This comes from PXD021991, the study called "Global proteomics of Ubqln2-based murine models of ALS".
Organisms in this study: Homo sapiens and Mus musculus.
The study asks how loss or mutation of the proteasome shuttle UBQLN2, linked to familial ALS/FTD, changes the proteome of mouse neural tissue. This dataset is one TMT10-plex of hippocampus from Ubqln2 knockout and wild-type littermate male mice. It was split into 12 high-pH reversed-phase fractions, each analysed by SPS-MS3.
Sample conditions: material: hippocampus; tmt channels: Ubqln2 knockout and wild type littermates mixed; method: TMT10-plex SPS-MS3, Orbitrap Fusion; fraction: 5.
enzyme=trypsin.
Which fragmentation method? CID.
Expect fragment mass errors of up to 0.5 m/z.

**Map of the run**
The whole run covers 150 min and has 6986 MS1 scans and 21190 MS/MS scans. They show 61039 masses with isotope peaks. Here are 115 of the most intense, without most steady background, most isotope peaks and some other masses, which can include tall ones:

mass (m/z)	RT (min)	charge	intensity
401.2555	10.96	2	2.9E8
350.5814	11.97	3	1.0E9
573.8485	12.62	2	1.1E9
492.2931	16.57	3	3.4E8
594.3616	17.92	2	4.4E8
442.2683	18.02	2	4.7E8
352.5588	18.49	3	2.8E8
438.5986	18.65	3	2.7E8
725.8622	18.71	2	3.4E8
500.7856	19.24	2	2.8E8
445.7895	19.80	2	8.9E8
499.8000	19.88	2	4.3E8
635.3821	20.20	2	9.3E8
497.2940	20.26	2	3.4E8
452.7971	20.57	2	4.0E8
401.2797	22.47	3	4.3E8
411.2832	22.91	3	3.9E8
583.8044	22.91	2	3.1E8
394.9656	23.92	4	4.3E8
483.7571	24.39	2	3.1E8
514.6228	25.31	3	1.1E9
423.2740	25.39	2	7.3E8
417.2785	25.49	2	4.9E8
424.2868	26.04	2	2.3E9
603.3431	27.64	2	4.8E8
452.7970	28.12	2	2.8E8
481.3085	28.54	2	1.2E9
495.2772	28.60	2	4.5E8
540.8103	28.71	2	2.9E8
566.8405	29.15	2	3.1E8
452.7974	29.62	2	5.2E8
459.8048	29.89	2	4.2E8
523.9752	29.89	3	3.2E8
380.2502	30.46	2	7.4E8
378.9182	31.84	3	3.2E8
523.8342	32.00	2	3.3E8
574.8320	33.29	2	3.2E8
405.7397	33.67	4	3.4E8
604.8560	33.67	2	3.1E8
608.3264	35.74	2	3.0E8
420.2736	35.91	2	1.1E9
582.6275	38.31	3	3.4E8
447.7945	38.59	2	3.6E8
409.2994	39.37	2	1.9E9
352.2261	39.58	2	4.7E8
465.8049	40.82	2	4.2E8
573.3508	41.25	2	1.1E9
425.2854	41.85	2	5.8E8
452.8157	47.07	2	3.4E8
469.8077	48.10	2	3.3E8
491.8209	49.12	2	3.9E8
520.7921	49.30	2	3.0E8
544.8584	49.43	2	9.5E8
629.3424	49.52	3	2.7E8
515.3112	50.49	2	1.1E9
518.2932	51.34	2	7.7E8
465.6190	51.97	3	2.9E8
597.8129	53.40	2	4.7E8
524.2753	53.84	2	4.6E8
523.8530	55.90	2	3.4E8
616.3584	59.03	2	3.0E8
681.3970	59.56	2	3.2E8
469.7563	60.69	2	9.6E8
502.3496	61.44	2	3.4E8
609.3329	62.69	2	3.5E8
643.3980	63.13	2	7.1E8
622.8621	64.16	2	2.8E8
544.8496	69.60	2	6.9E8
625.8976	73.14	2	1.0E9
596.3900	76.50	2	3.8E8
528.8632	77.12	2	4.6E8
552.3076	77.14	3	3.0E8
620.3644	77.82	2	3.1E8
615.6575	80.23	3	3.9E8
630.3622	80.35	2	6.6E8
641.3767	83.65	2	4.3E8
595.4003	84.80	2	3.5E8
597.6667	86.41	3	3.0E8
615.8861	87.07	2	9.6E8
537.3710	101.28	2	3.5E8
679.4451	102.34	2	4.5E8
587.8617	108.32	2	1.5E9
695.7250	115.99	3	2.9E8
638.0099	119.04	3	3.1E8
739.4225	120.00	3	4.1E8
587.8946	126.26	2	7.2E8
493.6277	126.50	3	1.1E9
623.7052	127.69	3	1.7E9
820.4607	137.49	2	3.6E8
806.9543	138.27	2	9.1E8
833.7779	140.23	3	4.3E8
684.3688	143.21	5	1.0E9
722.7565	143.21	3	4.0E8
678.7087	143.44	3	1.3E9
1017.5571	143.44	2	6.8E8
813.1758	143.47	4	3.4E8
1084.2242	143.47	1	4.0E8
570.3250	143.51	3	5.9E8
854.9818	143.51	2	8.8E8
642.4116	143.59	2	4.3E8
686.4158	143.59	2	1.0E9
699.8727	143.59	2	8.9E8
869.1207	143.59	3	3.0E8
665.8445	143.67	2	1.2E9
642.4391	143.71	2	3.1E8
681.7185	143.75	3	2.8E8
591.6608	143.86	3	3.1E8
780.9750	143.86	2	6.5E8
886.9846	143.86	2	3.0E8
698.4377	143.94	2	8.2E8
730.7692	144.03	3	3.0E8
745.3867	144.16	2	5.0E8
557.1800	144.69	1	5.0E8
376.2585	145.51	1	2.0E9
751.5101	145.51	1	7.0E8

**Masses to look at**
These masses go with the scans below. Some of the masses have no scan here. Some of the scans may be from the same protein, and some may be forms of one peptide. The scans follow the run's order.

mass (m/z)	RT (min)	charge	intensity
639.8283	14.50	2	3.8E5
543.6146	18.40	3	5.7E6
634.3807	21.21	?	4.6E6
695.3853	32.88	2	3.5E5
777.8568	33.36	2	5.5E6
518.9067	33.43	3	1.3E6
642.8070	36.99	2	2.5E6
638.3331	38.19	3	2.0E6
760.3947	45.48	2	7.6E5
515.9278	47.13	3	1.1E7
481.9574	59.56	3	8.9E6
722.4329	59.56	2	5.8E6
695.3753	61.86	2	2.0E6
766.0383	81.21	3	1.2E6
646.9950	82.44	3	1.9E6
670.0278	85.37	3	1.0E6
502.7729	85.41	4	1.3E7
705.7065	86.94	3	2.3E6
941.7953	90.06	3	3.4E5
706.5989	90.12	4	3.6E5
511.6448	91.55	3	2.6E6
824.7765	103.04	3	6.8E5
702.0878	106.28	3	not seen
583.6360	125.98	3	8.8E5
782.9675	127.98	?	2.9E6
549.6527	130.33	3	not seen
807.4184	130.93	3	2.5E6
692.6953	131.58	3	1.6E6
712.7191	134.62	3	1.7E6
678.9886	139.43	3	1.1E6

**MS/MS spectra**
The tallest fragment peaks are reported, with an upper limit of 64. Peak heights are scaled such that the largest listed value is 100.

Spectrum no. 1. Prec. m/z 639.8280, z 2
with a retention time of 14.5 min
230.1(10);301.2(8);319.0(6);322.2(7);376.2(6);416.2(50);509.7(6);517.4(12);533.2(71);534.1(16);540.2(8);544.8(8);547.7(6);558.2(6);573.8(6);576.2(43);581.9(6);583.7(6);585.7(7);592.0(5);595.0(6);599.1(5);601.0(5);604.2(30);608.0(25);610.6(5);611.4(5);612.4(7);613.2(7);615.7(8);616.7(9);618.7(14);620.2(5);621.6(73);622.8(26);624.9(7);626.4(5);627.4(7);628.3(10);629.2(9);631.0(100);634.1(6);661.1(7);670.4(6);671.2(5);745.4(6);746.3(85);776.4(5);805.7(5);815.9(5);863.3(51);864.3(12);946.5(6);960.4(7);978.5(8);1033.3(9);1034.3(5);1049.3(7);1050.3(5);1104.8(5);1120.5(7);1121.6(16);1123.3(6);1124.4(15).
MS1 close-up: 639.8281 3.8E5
Candidate: (+229.16)-AN(+0.98)SQDSLASR
Probability correct: 0.99
Source protein: Microtubule-associated protein 1S (Map1s, Q8C052)
Matched peaks: y5 at 533.2, y7 at 776.4, y8 at 863.3, y9 at 978.5, b1 at 301.2, b2 at 416.2, b5 at 746.3, y9-H2O at 960.4, precursor-H2O^2 at 631.0, y5 isotope at 534.1, y8 isotope at 864.3

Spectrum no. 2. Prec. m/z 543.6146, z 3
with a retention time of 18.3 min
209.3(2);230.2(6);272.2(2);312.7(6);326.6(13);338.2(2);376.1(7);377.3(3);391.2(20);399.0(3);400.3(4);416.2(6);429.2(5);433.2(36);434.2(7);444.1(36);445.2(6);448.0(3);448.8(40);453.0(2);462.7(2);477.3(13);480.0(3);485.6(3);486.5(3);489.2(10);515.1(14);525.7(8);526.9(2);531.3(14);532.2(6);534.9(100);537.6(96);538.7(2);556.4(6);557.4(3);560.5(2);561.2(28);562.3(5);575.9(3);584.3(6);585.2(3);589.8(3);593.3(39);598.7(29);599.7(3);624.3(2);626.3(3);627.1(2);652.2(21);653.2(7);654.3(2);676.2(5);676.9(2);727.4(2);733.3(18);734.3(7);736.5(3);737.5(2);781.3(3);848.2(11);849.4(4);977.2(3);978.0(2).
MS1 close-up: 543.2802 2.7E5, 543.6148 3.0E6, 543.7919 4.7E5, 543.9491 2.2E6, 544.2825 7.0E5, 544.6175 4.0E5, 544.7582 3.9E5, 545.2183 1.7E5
Candidate: (+229.16)-VDAHEN(+0.98)GDQGK(+229.16)
Probability correct: 0.98
Source protein: Chloride intracellular channel protein 6 (Clic6, Q8BHB9)
Matched peaks: y1 at 376.1, y2 at 433.2, y3 at 561.2, y4 at 676.2, y5 at 733.3, y6 at 848.2, y7^2 at 489.2, y9^2 at 593.3, b2 at 444.1, b3 at 515.1, b4 at 652.2, b4^2 at 326.6, b5 at 781.3, b5^2 at 391.2, b6^2 at 448.8, b7^2 at 477.3, b8^2 at 534.9, b9^2 at 598.7, b8-H2O^2 at 525.7, precursor-H2O^3 at 537.6, y2 isotope at 434.2, b2 isotope at 445.2, y3 isotope at 562.3, b4 isotope at 653.2, y5 isotope at 734.3

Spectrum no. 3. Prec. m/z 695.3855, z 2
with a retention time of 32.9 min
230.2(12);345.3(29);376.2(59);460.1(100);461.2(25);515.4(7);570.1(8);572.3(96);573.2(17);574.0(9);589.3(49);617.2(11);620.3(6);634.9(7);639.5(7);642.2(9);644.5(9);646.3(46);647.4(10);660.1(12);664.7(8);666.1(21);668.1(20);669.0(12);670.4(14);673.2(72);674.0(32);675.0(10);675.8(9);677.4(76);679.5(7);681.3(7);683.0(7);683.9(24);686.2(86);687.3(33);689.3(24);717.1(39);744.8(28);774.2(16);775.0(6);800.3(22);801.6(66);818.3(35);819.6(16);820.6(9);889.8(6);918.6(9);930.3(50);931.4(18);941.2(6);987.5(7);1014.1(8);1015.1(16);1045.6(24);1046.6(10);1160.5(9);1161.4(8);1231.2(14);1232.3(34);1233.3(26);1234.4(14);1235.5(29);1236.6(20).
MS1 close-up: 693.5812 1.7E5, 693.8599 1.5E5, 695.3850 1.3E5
Candidate: (+229.16)-DDEGATPVK(+229.16)
Probability correct: 0.99
Source protein: Ubiquitin carboxyl-terminal hydrolase 34 (Usp34, Q6ZQ93)
Matched peaks: y1 at 376.2, y3 at 572.3, y4 at 673.2, y6 at 801.6, y7 at 930.3, y8 at 1045.6, b1 at 345.3, b2 at 460.1, b3 at 589.3, b4 at 646.3, b5 at 717.1, b6 at 818.3, b6-H2O at 800.3, precursor-H2O^2 at 686.2, b2 isotope at 461.2, y3 isotope at 573.2, b4 isotope at 647.4, y4 isotope at 674.0, y7 isotope at 931.4, y8 isotope at 1046.6

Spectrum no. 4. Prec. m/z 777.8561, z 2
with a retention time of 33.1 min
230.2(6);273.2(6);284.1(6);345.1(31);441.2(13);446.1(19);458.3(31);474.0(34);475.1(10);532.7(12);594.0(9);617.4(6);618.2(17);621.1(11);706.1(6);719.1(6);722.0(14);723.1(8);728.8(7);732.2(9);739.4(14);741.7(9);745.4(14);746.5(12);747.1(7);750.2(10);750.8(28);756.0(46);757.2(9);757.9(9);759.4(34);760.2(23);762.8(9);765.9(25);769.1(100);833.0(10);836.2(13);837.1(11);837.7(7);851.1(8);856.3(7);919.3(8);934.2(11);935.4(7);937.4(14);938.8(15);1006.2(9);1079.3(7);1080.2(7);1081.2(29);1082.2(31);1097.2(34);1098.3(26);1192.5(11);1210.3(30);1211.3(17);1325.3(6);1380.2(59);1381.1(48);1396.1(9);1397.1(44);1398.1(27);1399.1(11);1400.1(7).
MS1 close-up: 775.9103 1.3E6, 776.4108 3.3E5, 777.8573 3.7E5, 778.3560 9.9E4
Candidate: (+229.16)-DEFTNTC(+57.02)PADR
Probability correct: 0.99
Source protein: Chloride intracellular channel protein 6 (Clic6, Q8BHB9)
Matched peaks: y4 at 458.3, y5 at 618.2, y6 at 719.1, y7 at 833.0, y8 at 934.2, y9 at 1081.2, y10 at 1210.3, b1 at 345.1, b2 at 474.0, b3 at 621.1, b4 at 722.0, b5 at 836.2, b6 at 937.4, b7 at 1097.2, b10 at 1380.2, b6-H2O at 919.3, b7-H2O at 1079.3, b7-NH3 at 1080.2, a2 at 446.1, precursor-H2O^2 at 769.1, b2 isotope at 475.1, b4 isotope at 723.1, b7 isotope at 1098.3, y10 isotope at 1211.3, b10 isotope at 1381.1

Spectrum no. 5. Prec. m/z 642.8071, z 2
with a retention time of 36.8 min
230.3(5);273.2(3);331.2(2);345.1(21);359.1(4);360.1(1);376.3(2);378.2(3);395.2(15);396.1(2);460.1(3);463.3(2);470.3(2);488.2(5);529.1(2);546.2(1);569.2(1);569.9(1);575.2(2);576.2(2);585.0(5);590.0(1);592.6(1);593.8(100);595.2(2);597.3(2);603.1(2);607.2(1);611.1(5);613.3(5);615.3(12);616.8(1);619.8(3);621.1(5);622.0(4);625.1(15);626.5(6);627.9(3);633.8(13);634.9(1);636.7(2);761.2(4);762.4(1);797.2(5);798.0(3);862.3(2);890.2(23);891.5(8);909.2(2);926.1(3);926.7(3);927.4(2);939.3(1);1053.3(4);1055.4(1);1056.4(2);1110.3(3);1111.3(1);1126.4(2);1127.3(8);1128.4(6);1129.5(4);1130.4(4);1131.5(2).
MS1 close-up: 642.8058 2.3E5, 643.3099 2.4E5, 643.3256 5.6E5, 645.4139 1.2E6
Candidate: (+229.16)-EESWEYGR
Probability correct: 0.99
Source protein: Putative RNA-binding protein Luc7-like 1 (Luc7l, Q9CYI4)
Matched peaks: y3 at 395.2, y6 at 797.2, b1 at 359.1, b2 at 488.2, b3 at 575.2, b4 at 761.2, b5 at 890.2, b6 at 1053.3, b7 at 1110.3, y3-NH3 at 378.2, a1 at 331.2, a2 at 460.1, precursor-H2O^2 at 633.8, b1 isotope at 360.1, y3 isotope at 396.1, b4 isotope at 762.4, b7 isotope at 1111.3

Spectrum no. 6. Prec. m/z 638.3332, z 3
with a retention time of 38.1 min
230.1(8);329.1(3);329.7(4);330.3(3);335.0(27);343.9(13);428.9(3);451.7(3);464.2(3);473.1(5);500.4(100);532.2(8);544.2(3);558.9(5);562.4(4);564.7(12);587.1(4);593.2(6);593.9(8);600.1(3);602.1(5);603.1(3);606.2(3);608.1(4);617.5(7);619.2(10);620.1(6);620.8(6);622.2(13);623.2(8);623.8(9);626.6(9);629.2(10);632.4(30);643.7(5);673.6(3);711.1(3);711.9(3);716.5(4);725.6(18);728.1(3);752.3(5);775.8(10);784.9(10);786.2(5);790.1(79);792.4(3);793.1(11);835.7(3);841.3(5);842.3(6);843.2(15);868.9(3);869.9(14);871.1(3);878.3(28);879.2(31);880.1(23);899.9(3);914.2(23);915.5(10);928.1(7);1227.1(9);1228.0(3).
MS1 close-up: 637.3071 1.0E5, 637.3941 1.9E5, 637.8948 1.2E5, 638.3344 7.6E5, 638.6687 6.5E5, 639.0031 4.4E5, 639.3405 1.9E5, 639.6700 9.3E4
Candidate: (+229.16)-VK(+229.16)PTDEGTYEC(+57.02)R
Probability correct: 0.99
Source protein: V-set and transmembrane domain-containing protein 2-like protein (Vstm2l, Q6PDS0)
Matched peaks: y2 at 335.0, y5 at 728.1, y6 at 784.9, y7 at 914.2, y10 at 1227.1, y11^2 at 793.1, b1 at 329.1, b2^2 at 343.9, b5^2 at 500.4, b6^2 at 564.7, b7^2 at 593.2, b8^2 at 643.7, b9^2 at 725.6, b10^2 at 790.1, b11^2 at 869.9, y5-NH3 at 711.1, precursor-H2O^3 at 632.4, y10 isotope at 1228.0

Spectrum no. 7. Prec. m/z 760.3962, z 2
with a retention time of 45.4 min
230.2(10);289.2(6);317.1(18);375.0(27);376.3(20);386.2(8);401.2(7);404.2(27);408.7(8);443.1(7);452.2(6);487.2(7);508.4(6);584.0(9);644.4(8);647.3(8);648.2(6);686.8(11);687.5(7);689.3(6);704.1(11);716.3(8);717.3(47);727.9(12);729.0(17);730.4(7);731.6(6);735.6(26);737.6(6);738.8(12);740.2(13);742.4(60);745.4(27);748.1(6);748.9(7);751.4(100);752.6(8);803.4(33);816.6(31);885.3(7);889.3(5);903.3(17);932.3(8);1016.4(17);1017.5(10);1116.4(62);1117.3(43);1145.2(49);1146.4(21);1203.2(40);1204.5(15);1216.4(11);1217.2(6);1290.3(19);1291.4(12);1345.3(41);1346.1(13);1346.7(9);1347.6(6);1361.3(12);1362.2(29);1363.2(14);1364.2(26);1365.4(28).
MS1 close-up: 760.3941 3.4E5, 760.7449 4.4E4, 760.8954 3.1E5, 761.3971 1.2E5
Candidate: (+229.16)-SSPSEVSLEAER
Probability correct: 0.99
Source protein: Osmosensitive cation channel TMEM63C (Tmem63c, Q8CBX0)
Matched peaks: y3 at 375.0, y6 at 704.1, y7 at 803.4, y8 at 932.3, y10 at 1116.4, y11 at 1203.2, b1 at 317.1, b2 at 404.2, b5 at 717.3, b7 at 903.3, b8 at 1016.4, b9 at 1145.2, b10 at 1216.4, b11 at 1345.3, y4-NH3 at 487.2, b2-H2O at 386.2, b7-H2O at 885.3, a1 at 289.2, a5 at 689.3, precursor-H2O^2 at 751.4, b8 isotope at 1017.5, y10 isotope at 1117.3, b9 isotope at 1146.4, b10 isotope at 1217.2, b11 isotope at 1346.1

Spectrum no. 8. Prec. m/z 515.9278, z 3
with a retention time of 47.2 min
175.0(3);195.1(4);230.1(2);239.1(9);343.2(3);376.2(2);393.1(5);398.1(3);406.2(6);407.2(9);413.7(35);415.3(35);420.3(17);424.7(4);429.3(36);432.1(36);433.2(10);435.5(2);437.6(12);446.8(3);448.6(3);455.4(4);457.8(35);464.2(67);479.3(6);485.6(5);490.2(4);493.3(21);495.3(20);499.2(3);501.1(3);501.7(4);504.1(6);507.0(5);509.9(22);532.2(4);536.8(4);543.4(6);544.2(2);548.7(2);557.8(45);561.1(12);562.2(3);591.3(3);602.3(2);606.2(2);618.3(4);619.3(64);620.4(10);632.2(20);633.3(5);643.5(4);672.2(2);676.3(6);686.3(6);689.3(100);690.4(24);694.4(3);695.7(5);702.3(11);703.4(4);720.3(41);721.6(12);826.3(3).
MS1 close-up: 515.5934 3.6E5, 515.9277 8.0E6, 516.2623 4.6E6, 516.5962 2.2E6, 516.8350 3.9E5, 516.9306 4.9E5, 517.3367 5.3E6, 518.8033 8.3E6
Candidate: (+229.16)-IFETHGAEPC(+57.02)R
Probability correct: 0.99
Source protein: Erythrocyte membrane protein band 4.1 like 1 (Epb41l1, E9PV14)
Matched peaks: y1 at 175.0, y3 at 432.1, y4 at 561.1, y5 at 632.2, y6 at 689.3, y7 at 826.3, y7^2 at 413.7, y8^2 at 464.2, b1 at 343.2, b2 at 490.2, b3 at 619.3, b4 at 720.3, b5^2 at 429.3, b6^2 at 457.8, b7^2 at 493.3, b8^2 at 557.8, b9^2 at 606.2, b10^2 at 686.3, b4-H2O at 702.3, b5-H2O^2 at 420.3, a3 at 591.3, precursor-H2O^3 at 509.9, y3 isotope at 433.2, y4 isotope at 562.2, b3 isotope at 620.4, y5 isotope at 633.3, y6 isotope at 690.4, b4-H2O isotope at 703.4

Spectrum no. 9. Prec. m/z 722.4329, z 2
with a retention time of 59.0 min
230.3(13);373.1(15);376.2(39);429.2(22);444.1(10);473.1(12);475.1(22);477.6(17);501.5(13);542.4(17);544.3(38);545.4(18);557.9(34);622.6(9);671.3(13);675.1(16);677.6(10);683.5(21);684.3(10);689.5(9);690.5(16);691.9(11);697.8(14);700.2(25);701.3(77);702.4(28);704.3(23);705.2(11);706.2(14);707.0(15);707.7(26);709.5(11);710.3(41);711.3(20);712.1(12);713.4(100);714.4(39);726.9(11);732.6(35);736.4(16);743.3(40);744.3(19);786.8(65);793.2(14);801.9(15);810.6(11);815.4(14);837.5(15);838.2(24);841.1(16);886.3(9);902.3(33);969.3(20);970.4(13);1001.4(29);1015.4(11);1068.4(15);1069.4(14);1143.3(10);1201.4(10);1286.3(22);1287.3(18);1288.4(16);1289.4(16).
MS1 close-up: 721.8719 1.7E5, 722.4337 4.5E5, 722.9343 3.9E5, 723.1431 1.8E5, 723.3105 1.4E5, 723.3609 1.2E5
Candidate: (+229.16)-AQLSNPEVK(+229.16)
Probability correct: 0.99
Source protein: Plexin-A1 (Plxna1, P70206)
Matched peaks: y1 at 376.2, y2 at 475.1, y4 at 701.3, y5 at 815.4, y6 at 902.3, y7 at 1015.4, b2 at 429.2, b3 at 542.4, b5 at 743.3, b7 at 969.3, b8 at 1068.4, precursor-H2O^2 at 713.4, y4 isotope at 702.4, b5 isotope at 744.3, b7 isotope at 970.4

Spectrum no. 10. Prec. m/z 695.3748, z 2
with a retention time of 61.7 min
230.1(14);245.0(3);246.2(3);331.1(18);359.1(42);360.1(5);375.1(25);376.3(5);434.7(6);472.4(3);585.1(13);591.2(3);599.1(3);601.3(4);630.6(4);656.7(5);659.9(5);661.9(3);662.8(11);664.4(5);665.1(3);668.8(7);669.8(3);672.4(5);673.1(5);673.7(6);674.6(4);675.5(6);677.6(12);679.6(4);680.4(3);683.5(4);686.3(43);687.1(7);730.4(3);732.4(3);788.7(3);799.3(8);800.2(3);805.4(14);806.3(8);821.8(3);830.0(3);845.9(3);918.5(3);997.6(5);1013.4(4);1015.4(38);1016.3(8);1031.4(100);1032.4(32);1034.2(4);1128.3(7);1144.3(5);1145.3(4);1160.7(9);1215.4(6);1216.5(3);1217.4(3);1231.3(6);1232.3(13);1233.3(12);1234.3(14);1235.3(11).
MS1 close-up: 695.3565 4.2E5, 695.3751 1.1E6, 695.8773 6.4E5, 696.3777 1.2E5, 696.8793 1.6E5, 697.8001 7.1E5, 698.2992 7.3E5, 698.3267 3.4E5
Candidate: (+229.16)-EPETLSEISR
Probability correct: 0.99
Source protein: FHF complex subunit HOOK interacting protein 2A (Fhip2a, Q8CDM8)
Matched peaks: y3 at 375.1, y5 at 591.2, y7 at 805.4, y9 at 1031.4, b1 at 359.1, b3 at 585.1, b5 at 799.3, b7 at 1015.4, y2-NH3 at 245.0, y9-H2O at 1013.4, a1 at 331.1, b1 isotope at 360.1, y3 isotope at 376.3, b5 isotope at 800.2, y7 isotope at 806.3, b7 isotope at 1016.3, y9 isotope at 1032.4

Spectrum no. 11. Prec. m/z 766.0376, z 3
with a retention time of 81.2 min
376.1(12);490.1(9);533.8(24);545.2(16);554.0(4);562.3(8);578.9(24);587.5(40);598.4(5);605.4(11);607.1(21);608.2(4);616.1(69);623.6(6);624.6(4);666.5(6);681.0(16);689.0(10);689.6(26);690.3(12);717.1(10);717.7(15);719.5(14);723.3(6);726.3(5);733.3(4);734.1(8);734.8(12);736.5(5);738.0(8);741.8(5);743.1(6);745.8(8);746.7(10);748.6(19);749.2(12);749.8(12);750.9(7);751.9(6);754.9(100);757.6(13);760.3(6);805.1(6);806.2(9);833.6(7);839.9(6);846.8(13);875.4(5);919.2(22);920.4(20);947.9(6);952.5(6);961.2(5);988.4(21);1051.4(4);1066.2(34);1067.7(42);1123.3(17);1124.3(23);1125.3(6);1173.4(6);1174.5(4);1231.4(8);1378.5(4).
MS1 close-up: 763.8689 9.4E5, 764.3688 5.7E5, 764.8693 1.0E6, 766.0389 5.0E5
Candidate: (+229.16)-STGGSWNFGPQDNNDNK(+229.16)
Probability correct: 0.99
Source protein: Trinucleotide repeat-containing gene 6B protein (Tnrc6b, Q8BKI2)
Matched peaks: y1 at 376.1, y2 at 490.1, y8 at 1173.4, y8^2 at 587.5, y9^2 at 616.1, y10^2 at 689.6, y11^2 at 746.7, b6 at 805.1, b7 at 919.2, b8 at 1066.2, b8^2 at 533.8, b9 at 1123.3, b9^2 at 562.3, b14^2 at 846.8, b12-H2O^2 at 723.3, y9-NH3^2 or y9-H2O^2 at 607.1, y8 isotope at 1174.5

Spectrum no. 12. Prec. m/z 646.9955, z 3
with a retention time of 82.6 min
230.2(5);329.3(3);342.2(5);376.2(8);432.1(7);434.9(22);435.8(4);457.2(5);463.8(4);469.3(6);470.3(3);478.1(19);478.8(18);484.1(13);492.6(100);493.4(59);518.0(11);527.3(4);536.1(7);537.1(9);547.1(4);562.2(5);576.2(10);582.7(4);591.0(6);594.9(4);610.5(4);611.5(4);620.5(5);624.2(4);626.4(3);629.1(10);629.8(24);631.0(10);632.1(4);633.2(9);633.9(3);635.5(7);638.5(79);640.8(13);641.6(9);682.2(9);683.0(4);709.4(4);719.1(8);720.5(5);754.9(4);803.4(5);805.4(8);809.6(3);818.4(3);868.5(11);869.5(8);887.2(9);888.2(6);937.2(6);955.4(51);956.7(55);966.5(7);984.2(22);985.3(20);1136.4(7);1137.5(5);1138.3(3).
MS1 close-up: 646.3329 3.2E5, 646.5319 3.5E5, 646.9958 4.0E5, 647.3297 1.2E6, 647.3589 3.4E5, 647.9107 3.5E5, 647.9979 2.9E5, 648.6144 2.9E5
Candidate: (+229.16)-VQPQWSPPAGTEPC(+57.02)R
Probability correct: 0.99
Source protein: Cysteine--tRNA ligase, cytoplasmic (Cars1, Q9ER72)
Matched peaks: y3 at 432.1, y6 at 719.1, y8 at 887.2, y9 at 984.2, y9^2 at 492.6, y11^2 at 629.1, b1 at 329.3, b2 at 457.2, b4 at 682.2, b5 at 868.5, b6 at 955.4, b6^2 at 478.1, b3-NH3 at 537.1, b5^2 or y8-H2O^2 at 434.9, y9-NH3^2 or y9-H2O^2 at 484.1, precursor-H2O^3 at 640.8, y8 isotope at 888.2

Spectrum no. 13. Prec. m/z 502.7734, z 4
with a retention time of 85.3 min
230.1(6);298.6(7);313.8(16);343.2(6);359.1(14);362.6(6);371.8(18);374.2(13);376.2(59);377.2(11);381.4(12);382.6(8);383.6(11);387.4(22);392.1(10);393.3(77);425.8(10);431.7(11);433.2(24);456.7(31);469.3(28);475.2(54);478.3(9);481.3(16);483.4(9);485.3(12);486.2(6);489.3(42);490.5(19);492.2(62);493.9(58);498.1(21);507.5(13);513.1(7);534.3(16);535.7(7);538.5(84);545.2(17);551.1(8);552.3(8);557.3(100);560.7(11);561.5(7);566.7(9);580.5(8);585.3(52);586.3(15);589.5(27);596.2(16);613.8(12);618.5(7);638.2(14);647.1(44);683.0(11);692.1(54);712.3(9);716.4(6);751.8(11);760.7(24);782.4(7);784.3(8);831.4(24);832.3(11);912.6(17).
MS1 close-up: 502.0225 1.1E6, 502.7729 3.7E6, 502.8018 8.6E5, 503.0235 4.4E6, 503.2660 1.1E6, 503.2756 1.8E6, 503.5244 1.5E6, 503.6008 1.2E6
Candidate: (+229.16)-LLEMDGHNQDHLK(+229.16)
Probability correct: 0.99
Source protein: Kinase suppressor of Ras 1 (Ksr1, Q61097)
Matched peaks: y1 at 376.2, y2 at 489.3, y3^2 at 313.8, y6^2 at 492.2, y7^2 at 560.7, y8^2 at 589.5, y8^3 at 393.3, y9^2 at 647.1, y10^2 at 712.3, y10^3 at 475.2, b1 at 343.2, b3 at 585.3, b4 at 716.4, b5 at 831.4, b7^2 at 513.1, b10^2 at 692.1, a3 at 557.3, y1 isotope at 377.2, b3 isotope at 586.3, b5 isotope at 832.3

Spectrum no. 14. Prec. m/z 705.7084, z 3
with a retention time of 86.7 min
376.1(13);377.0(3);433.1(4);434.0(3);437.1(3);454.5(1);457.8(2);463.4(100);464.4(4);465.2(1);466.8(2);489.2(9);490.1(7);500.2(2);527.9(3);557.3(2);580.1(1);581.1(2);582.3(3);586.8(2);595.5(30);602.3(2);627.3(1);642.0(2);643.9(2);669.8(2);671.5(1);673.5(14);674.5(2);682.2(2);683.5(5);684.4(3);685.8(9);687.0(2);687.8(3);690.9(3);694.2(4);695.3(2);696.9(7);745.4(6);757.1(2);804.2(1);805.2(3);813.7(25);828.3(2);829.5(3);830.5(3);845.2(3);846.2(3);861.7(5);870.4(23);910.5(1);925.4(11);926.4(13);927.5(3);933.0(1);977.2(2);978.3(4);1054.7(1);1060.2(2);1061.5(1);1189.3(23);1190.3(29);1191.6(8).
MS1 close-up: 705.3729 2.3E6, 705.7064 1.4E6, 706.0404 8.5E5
Candidate: unknown

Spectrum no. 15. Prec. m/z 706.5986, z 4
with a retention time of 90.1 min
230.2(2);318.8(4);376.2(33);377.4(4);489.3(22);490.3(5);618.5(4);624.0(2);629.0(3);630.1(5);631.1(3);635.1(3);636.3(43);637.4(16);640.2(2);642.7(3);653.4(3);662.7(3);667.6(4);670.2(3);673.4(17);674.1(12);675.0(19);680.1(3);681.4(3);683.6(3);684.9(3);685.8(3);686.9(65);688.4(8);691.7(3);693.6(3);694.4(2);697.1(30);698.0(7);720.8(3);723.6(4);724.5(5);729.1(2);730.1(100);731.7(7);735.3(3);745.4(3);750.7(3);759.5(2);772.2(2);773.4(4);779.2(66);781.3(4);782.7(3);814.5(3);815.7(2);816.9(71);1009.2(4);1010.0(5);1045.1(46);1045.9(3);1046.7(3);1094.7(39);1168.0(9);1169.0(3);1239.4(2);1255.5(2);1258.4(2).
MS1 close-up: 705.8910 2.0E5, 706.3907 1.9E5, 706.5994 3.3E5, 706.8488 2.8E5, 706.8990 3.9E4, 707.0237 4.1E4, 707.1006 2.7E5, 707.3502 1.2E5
Candidate: (+229.16)-APESDTGDEDQDQERDAVFLK(+229.16)
Probability correct: 0.90
Source protein: Erythrocyte membrane protein band 4.1 like 1 (Epb41l1, E9PV14)
Matched peaks: y1 at 376.2, y2 at 489.3, y3 at 636.3, y4 at 735.3, b5 at 729.1, b12^2 at 745.4, b17^2 at 1045.1, b18^2 at 1094.7, b19^2 at 1168.0, y2 isotope at 490.3, y3 isotope at 637.4

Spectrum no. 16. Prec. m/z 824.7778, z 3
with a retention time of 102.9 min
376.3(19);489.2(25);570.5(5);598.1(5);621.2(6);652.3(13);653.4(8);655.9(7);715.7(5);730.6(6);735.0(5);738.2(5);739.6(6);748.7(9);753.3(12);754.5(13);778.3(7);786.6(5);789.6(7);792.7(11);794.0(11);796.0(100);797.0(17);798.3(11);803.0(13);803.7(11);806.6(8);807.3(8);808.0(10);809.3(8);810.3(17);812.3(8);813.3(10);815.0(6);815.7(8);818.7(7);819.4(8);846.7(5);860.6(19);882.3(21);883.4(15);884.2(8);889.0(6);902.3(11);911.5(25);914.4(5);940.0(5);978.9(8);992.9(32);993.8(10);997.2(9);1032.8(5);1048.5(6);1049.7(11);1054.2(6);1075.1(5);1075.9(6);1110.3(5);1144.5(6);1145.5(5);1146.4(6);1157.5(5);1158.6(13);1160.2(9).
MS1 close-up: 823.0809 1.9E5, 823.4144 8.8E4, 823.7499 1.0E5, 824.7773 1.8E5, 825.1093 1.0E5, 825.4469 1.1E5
Candidate: (+229.16)-RNPNTQLSTSFDETYIK(+229.16)
Probability correct: 0.99
Source protein: Neuronal tyrosine-phosphorylated phosphoinositide-3-kinase adapter 2 (Nyap2, Q8BM65)
Matched peaks: y1 at 376.3, y2 at 489.2, y3 at 652.3, y4 at 753.3, y5 at 882.3, y7 at 1144.5, b5 at 812.3, b9^2 at 621.2, b11^2 at 738.2, b12^2 at 796.0, b13^2 at 860.6, b15^2 at 992.9, y7 isotope at 1145.5

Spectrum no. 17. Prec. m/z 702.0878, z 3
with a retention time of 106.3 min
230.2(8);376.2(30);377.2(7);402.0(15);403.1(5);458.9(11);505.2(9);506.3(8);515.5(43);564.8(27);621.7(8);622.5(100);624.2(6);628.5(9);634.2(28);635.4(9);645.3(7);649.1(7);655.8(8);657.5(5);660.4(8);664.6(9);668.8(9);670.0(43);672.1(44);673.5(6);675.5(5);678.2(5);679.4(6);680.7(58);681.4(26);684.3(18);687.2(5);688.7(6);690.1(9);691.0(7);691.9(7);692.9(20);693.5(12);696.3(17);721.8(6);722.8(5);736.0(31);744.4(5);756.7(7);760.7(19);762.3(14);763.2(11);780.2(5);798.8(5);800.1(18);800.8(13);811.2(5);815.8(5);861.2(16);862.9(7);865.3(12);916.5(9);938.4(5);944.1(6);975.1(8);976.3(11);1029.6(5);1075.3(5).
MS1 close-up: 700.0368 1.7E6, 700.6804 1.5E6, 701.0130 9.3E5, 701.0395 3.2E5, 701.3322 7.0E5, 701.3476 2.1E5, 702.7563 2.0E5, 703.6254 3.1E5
Candidate: (+229.16)-K(+229.16)SELIVDVQEEK(+229.16)
Probability correct: 0.99
Source protein: Sodium-dependent neutral amino acid transporter B(0)AT2 (Slc6a15, Q8BG16)
Matched peaks: y1 at 376.2, y2 at 505.2, y3 at 634.2, y4 at 762.3, y5 at 861.2, y6 at 976.3, b3^2 at 402.0, b4 at 916.5, b4^2 at 458.9, b5 at 1029.6, b5^2 at 515.5, b6^2 at 564.8, b7^2 at 622.5, b8^2 at 672.1, b9^2 at 736.0, b10^2 at 800.1, b11^2 at 865.3, y4-H2O at 744.4, precursor-H2O^3 at 696.3, y1 isotope at 377.2, y3 isotope at 635.4

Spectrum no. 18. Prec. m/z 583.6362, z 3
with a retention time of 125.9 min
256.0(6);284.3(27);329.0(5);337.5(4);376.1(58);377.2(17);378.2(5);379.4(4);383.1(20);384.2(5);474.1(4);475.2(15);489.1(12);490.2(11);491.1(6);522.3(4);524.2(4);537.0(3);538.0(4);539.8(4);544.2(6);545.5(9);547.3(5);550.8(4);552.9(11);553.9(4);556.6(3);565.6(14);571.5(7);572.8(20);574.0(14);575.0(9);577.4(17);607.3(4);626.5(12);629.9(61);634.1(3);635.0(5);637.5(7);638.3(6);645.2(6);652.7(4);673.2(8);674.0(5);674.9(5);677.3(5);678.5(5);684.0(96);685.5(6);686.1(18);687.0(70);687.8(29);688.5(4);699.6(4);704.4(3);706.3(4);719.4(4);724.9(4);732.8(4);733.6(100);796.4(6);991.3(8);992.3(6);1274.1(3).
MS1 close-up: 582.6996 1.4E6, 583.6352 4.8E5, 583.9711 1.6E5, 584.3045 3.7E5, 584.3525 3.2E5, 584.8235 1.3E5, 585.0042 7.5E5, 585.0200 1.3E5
Candidate: (+42.01)-AGLVDFQDEEQVK(+229.16)
Probability correct: 0.98
Source protein: Cytochrome c oxidase assembly factor 7 (Coa7, Q921H9)
Matched peaks: y1 at 376.1, y2 at 475.2, y6^2 at 489.1, y7^2 at 552.9, y8^2 at 626.5, y9^2 at 684.0, y10^2 at 733.6, b3 at 284.3, b4 at 383.1, b6 at 645.2, b12^2 at 687.0, a3 at 256.0, y1 isotope at 377.2, b4 isotope at 384.2

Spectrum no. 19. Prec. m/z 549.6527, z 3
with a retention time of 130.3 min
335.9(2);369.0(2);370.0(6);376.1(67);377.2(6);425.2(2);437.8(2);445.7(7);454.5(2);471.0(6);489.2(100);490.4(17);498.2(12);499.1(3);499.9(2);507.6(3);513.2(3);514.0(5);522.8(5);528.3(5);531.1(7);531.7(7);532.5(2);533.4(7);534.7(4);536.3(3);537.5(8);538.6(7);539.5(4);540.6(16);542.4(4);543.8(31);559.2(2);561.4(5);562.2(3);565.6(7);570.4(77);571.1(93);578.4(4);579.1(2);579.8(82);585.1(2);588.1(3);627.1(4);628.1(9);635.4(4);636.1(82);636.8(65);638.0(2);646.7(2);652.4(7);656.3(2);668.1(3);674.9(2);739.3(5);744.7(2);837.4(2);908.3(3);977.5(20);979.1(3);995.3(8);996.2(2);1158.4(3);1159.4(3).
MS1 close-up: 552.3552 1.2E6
Candidate: (+229.16)-IFSTTESYLK(+229.16)
Probability correct: 0.99
Source protein: Nuclear cap-binding protein subunit 1 (Ncbp1, Q3UYV9)
Matched peaks: y1 at 376.1, y2 at 489.2, y3 at 652.4, y4 at 739.3, b7^2 at 498.2, b8 at 1158.4, b8^2 at 579.8, b9^2 at 636.1, b7-H2O at 977.5, y8-H2O^2 or b8-H2O^2 at 570.4, precursor-H2O^3 at 543.8, y1 isotope at 377.2, y2 isotope at 490.4

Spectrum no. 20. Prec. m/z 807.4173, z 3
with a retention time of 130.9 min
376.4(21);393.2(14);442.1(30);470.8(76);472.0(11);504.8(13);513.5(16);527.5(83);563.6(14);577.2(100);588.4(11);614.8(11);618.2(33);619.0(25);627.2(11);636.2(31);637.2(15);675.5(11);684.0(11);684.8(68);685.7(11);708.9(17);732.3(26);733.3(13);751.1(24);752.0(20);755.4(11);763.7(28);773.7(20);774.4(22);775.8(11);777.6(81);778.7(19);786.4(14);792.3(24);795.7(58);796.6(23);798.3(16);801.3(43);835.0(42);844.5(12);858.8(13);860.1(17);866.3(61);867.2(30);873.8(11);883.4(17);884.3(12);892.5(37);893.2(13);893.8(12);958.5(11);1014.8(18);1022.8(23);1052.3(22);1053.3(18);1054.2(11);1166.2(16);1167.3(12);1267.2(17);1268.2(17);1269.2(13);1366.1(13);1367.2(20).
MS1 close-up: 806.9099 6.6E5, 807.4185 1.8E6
Candidate: (+229.16)-YPIEHGIITNWDDMEK(+229.16) as its M+1 isotope
Probability correct: 0.90
Matched peaks: y3 at 636.2, y4 at 751.1, y5 at 866.3, y6 at 1052.3, y11^2 at 775.8, y12^2 at 844.5, b1 at 393.2, b4 at 732.3, b8^2 at 577.2, b9^2 at 627.2, b10^2 at 684.8, b11^2 at 777.6, b12^2 at 835.0, b13^2 at 892.5, b15^2 at 1022.8, b10-H2O^2 at 675.5, b13-H2O^2 at 883.4, b9-H2O^2 or y3-H2O at 618.2, precursor-H2O^3 at 801.3, y3 isotope at 637.2, b4 isotope at 733.3, y5 isotope at 867.2, y6 isotope at 1053.3

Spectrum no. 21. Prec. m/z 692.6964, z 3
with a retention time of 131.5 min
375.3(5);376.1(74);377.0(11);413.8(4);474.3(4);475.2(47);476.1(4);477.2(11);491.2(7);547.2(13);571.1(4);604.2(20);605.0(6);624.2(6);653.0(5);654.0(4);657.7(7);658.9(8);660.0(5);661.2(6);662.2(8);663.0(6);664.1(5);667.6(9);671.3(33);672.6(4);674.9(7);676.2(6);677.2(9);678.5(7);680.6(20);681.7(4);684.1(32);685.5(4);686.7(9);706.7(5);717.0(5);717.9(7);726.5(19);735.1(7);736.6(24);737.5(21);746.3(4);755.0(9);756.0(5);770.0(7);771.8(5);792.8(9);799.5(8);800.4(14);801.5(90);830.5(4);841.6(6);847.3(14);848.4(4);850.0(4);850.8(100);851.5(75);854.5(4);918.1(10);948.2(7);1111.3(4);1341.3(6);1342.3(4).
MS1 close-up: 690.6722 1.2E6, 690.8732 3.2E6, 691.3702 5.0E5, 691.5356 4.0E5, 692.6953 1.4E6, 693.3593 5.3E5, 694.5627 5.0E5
Candidate: (+229.16)-NINIYTYDDMEVK(+229.16)
Probability correct: 0.99
Source protein: Stathmin-2 (Stmn2, P55821)
Matched peaks: y1 at 376.1, y2 at 475.2, y3 at 604.2, b3 at 571.1, b4 at 684.1, b5 at 847.3, b9^2 at 671.3, b10^2 at 736.6, b11^2 at 801.5, b12^2 at 850.8, b7-H2O^2 at 547.2, b11-NH3^2 or b11-H2O^2 at 792.8, precursor-H2O^3 at 686.7, y1 isotope at 377.0, y2 isotope at 476.1, y3 isotope at 605.0, b5 isotope at 848.4

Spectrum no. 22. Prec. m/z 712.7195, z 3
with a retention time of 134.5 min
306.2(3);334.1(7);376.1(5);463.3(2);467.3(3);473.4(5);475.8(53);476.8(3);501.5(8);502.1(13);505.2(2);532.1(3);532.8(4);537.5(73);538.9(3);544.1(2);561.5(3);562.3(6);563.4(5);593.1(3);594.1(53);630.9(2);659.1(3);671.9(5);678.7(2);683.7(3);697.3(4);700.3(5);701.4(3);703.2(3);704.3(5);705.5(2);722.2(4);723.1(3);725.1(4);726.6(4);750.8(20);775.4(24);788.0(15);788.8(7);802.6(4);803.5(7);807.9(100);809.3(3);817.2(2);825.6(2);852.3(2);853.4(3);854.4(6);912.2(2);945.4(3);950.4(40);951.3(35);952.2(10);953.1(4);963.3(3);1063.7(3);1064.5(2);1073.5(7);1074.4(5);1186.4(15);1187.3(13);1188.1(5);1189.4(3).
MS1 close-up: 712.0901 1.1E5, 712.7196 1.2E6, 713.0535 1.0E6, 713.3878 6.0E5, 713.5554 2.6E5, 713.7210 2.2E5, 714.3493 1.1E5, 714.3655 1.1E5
Candidate: (+229.16)-VMEDAGLGALPQYGEK(+229.16)
Probability correct: 0.99
Source protein: B-cell lymphoma/leukemia 11B (Bcl11b, Q99PV8)
Matched peaks: y1 at 376.1, y2 at 505.2, y3 at 562.3, y5 at 853.4, y6 at 950.4, y6^2 at 475.8, y7 at 1063.7, b4 at 704.3, b5 at 775.4, b7 at 945.4, b8^2 at 502.1, b9 at 1073.5, b9^2 at 537.5, b10 at 1186.4, b10^2 at 594.1, b13^2 at 788.0, y7 isotope at 1064.5, b9 isotope at 1074.4, b10 isotope at 1187.3

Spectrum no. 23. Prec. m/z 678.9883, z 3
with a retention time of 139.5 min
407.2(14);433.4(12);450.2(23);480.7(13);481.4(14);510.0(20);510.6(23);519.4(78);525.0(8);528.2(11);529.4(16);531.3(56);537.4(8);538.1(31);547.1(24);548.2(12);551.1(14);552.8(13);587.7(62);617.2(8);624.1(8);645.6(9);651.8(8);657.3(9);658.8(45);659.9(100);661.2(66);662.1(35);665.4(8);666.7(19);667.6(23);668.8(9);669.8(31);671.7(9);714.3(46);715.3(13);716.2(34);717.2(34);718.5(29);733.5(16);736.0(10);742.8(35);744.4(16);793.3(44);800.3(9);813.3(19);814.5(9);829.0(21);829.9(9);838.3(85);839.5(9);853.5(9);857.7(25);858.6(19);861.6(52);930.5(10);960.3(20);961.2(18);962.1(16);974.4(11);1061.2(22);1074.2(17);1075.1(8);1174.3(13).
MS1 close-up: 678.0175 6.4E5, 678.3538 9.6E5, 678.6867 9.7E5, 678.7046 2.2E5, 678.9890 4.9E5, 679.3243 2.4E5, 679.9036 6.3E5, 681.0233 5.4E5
Candidate: (+229.16)-DEEDEDVLFYTFQR
Probability correct: 0.99
Source protein: Prolyl endopeptidase-like (Prepl, Q8C167)
Matched peaks: y3 at 450.2, y4 at 551.1, y5 at 714.3, y6 at 861.6, y7 at 974.4, y8^2 at 537.4, b7^2 at 531.3, b8^2 at 587.7, b9^2 at 661.2, b10^2 at 742.8, b11^2 at 793.3, y5 isotope at 715.3

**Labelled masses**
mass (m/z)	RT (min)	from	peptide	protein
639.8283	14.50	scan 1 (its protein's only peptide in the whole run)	(+229.16)-AN(+0.98)SQDSLASR	Map1s (rests on one peptide)
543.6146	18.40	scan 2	(+229.16)-VDAHEN(+0.98)GDQGK(+229.16)	Clic6
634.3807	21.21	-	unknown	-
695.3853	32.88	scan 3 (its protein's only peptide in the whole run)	(+229.16)-DDEGATPVK(+229.16)	Usp34 (rests on one peptide)
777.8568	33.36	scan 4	(+229.16)-DEFTNTC(+57.02)PADR	Clic6
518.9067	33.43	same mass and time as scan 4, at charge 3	(+229.16)-DEFTNTC(+57.02)PADR	Clic6
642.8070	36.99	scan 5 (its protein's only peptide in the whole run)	(+229.16)-EESWEYGR	Luc7l (rests on one peptide)
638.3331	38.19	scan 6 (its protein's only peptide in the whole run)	(+229.16)-VK(+229.16)PTDEGTYEC(+57.02)R	Vstm2l (rests on one peptide)
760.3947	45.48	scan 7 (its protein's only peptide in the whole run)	(+229.16)-SSPSEVSLEAER	Tmem63c (rests on one peptide)
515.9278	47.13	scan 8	(+229.16)-IFETHGAEPC(+57.02)R	Epb41l1
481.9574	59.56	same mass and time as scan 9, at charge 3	(+229.16)-AQLSNPEVK(+229.16)	Plxna1
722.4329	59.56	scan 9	(+229.16)-AQLSNPEVK(+229.16)	Plxna1
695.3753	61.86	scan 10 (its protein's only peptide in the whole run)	(+229.16)-EPETLSEISR	Fhip2a (rests on one peptide)
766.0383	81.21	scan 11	(+229.16)-STGGSWNFGPQDNNDNK(+229.16)	Tnrc6b
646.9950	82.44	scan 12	(+229.16)-VQPQWSPPAGTEPC(+57.02)R	Cars1
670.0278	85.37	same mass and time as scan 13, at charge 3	(+229.16)-LLEMDGHNQDHLK(+229.16)	Ksr1
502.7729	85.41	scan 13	(+229.16)-LLEMDGHNQDHLK(+229.16)	Ksr1
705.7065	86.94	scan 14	unknown	-
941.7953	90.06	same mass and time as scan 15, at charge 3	(+229.16)-APESDTGDEDQDQERDAVFLK(+229.16)	Epb41l1
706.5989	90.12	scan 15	(+229.16)-APESDTGDEDQDQERDAVFLK(+229.16)	Epb41l1
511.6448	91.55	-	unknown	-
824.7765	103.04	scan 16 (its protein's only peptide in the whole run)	(+229.16)-RNPNTQLSTSFDETYIK(+229.16)	Nyap2 (rests on one peptide)
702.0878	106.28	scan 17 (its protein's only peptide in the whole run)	(+229.16)-K(+229.16)SELIVDVQEEK(+229.16)	Slc6a15 (rests on one peptide)
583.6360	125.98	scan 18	(+42.01)-AGLVDFQDEEQVK(+229.16)	Coa7
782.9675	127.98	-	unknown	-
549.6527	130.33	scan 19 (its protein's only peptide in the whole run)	(+229.16)-IFSTTESYLK(+229.16)	Ncbp1 (rests on one peptide)
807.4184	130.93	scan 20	(+229.16)-YPIEHGIITNWDDMEK(+229.16) as its M+1 isotope	-
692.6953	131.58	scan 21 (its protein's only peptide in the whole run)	(+229.16)-NINIYTYDDMEVK(+229.16)	Stmn2 (rests on one peptide)
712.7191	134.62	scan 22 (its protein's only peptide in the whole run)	(+229.16)-VMEDAGLGALPQYGEK(+229.16)	Bcl11b (rests on one peptide)
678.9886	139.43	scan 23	(+229.16)-DEEDEDVLFYTFQR	Prepl

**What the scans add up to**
- Scans 2 and 4: 2 peptides of Chloride intracellular channel protein 6 (Clic6, Q8BHB9). These scans cover residues 262-272 and 572-582 of its 596 residues.
- Scans 8 and 15: 2 peptides of Erythrocyte membrane protein band 4.1 like 1 (Epb41l1, E9PV14). These scans cover residues 1092-1102 and 1252-1272 of its 1556 residues.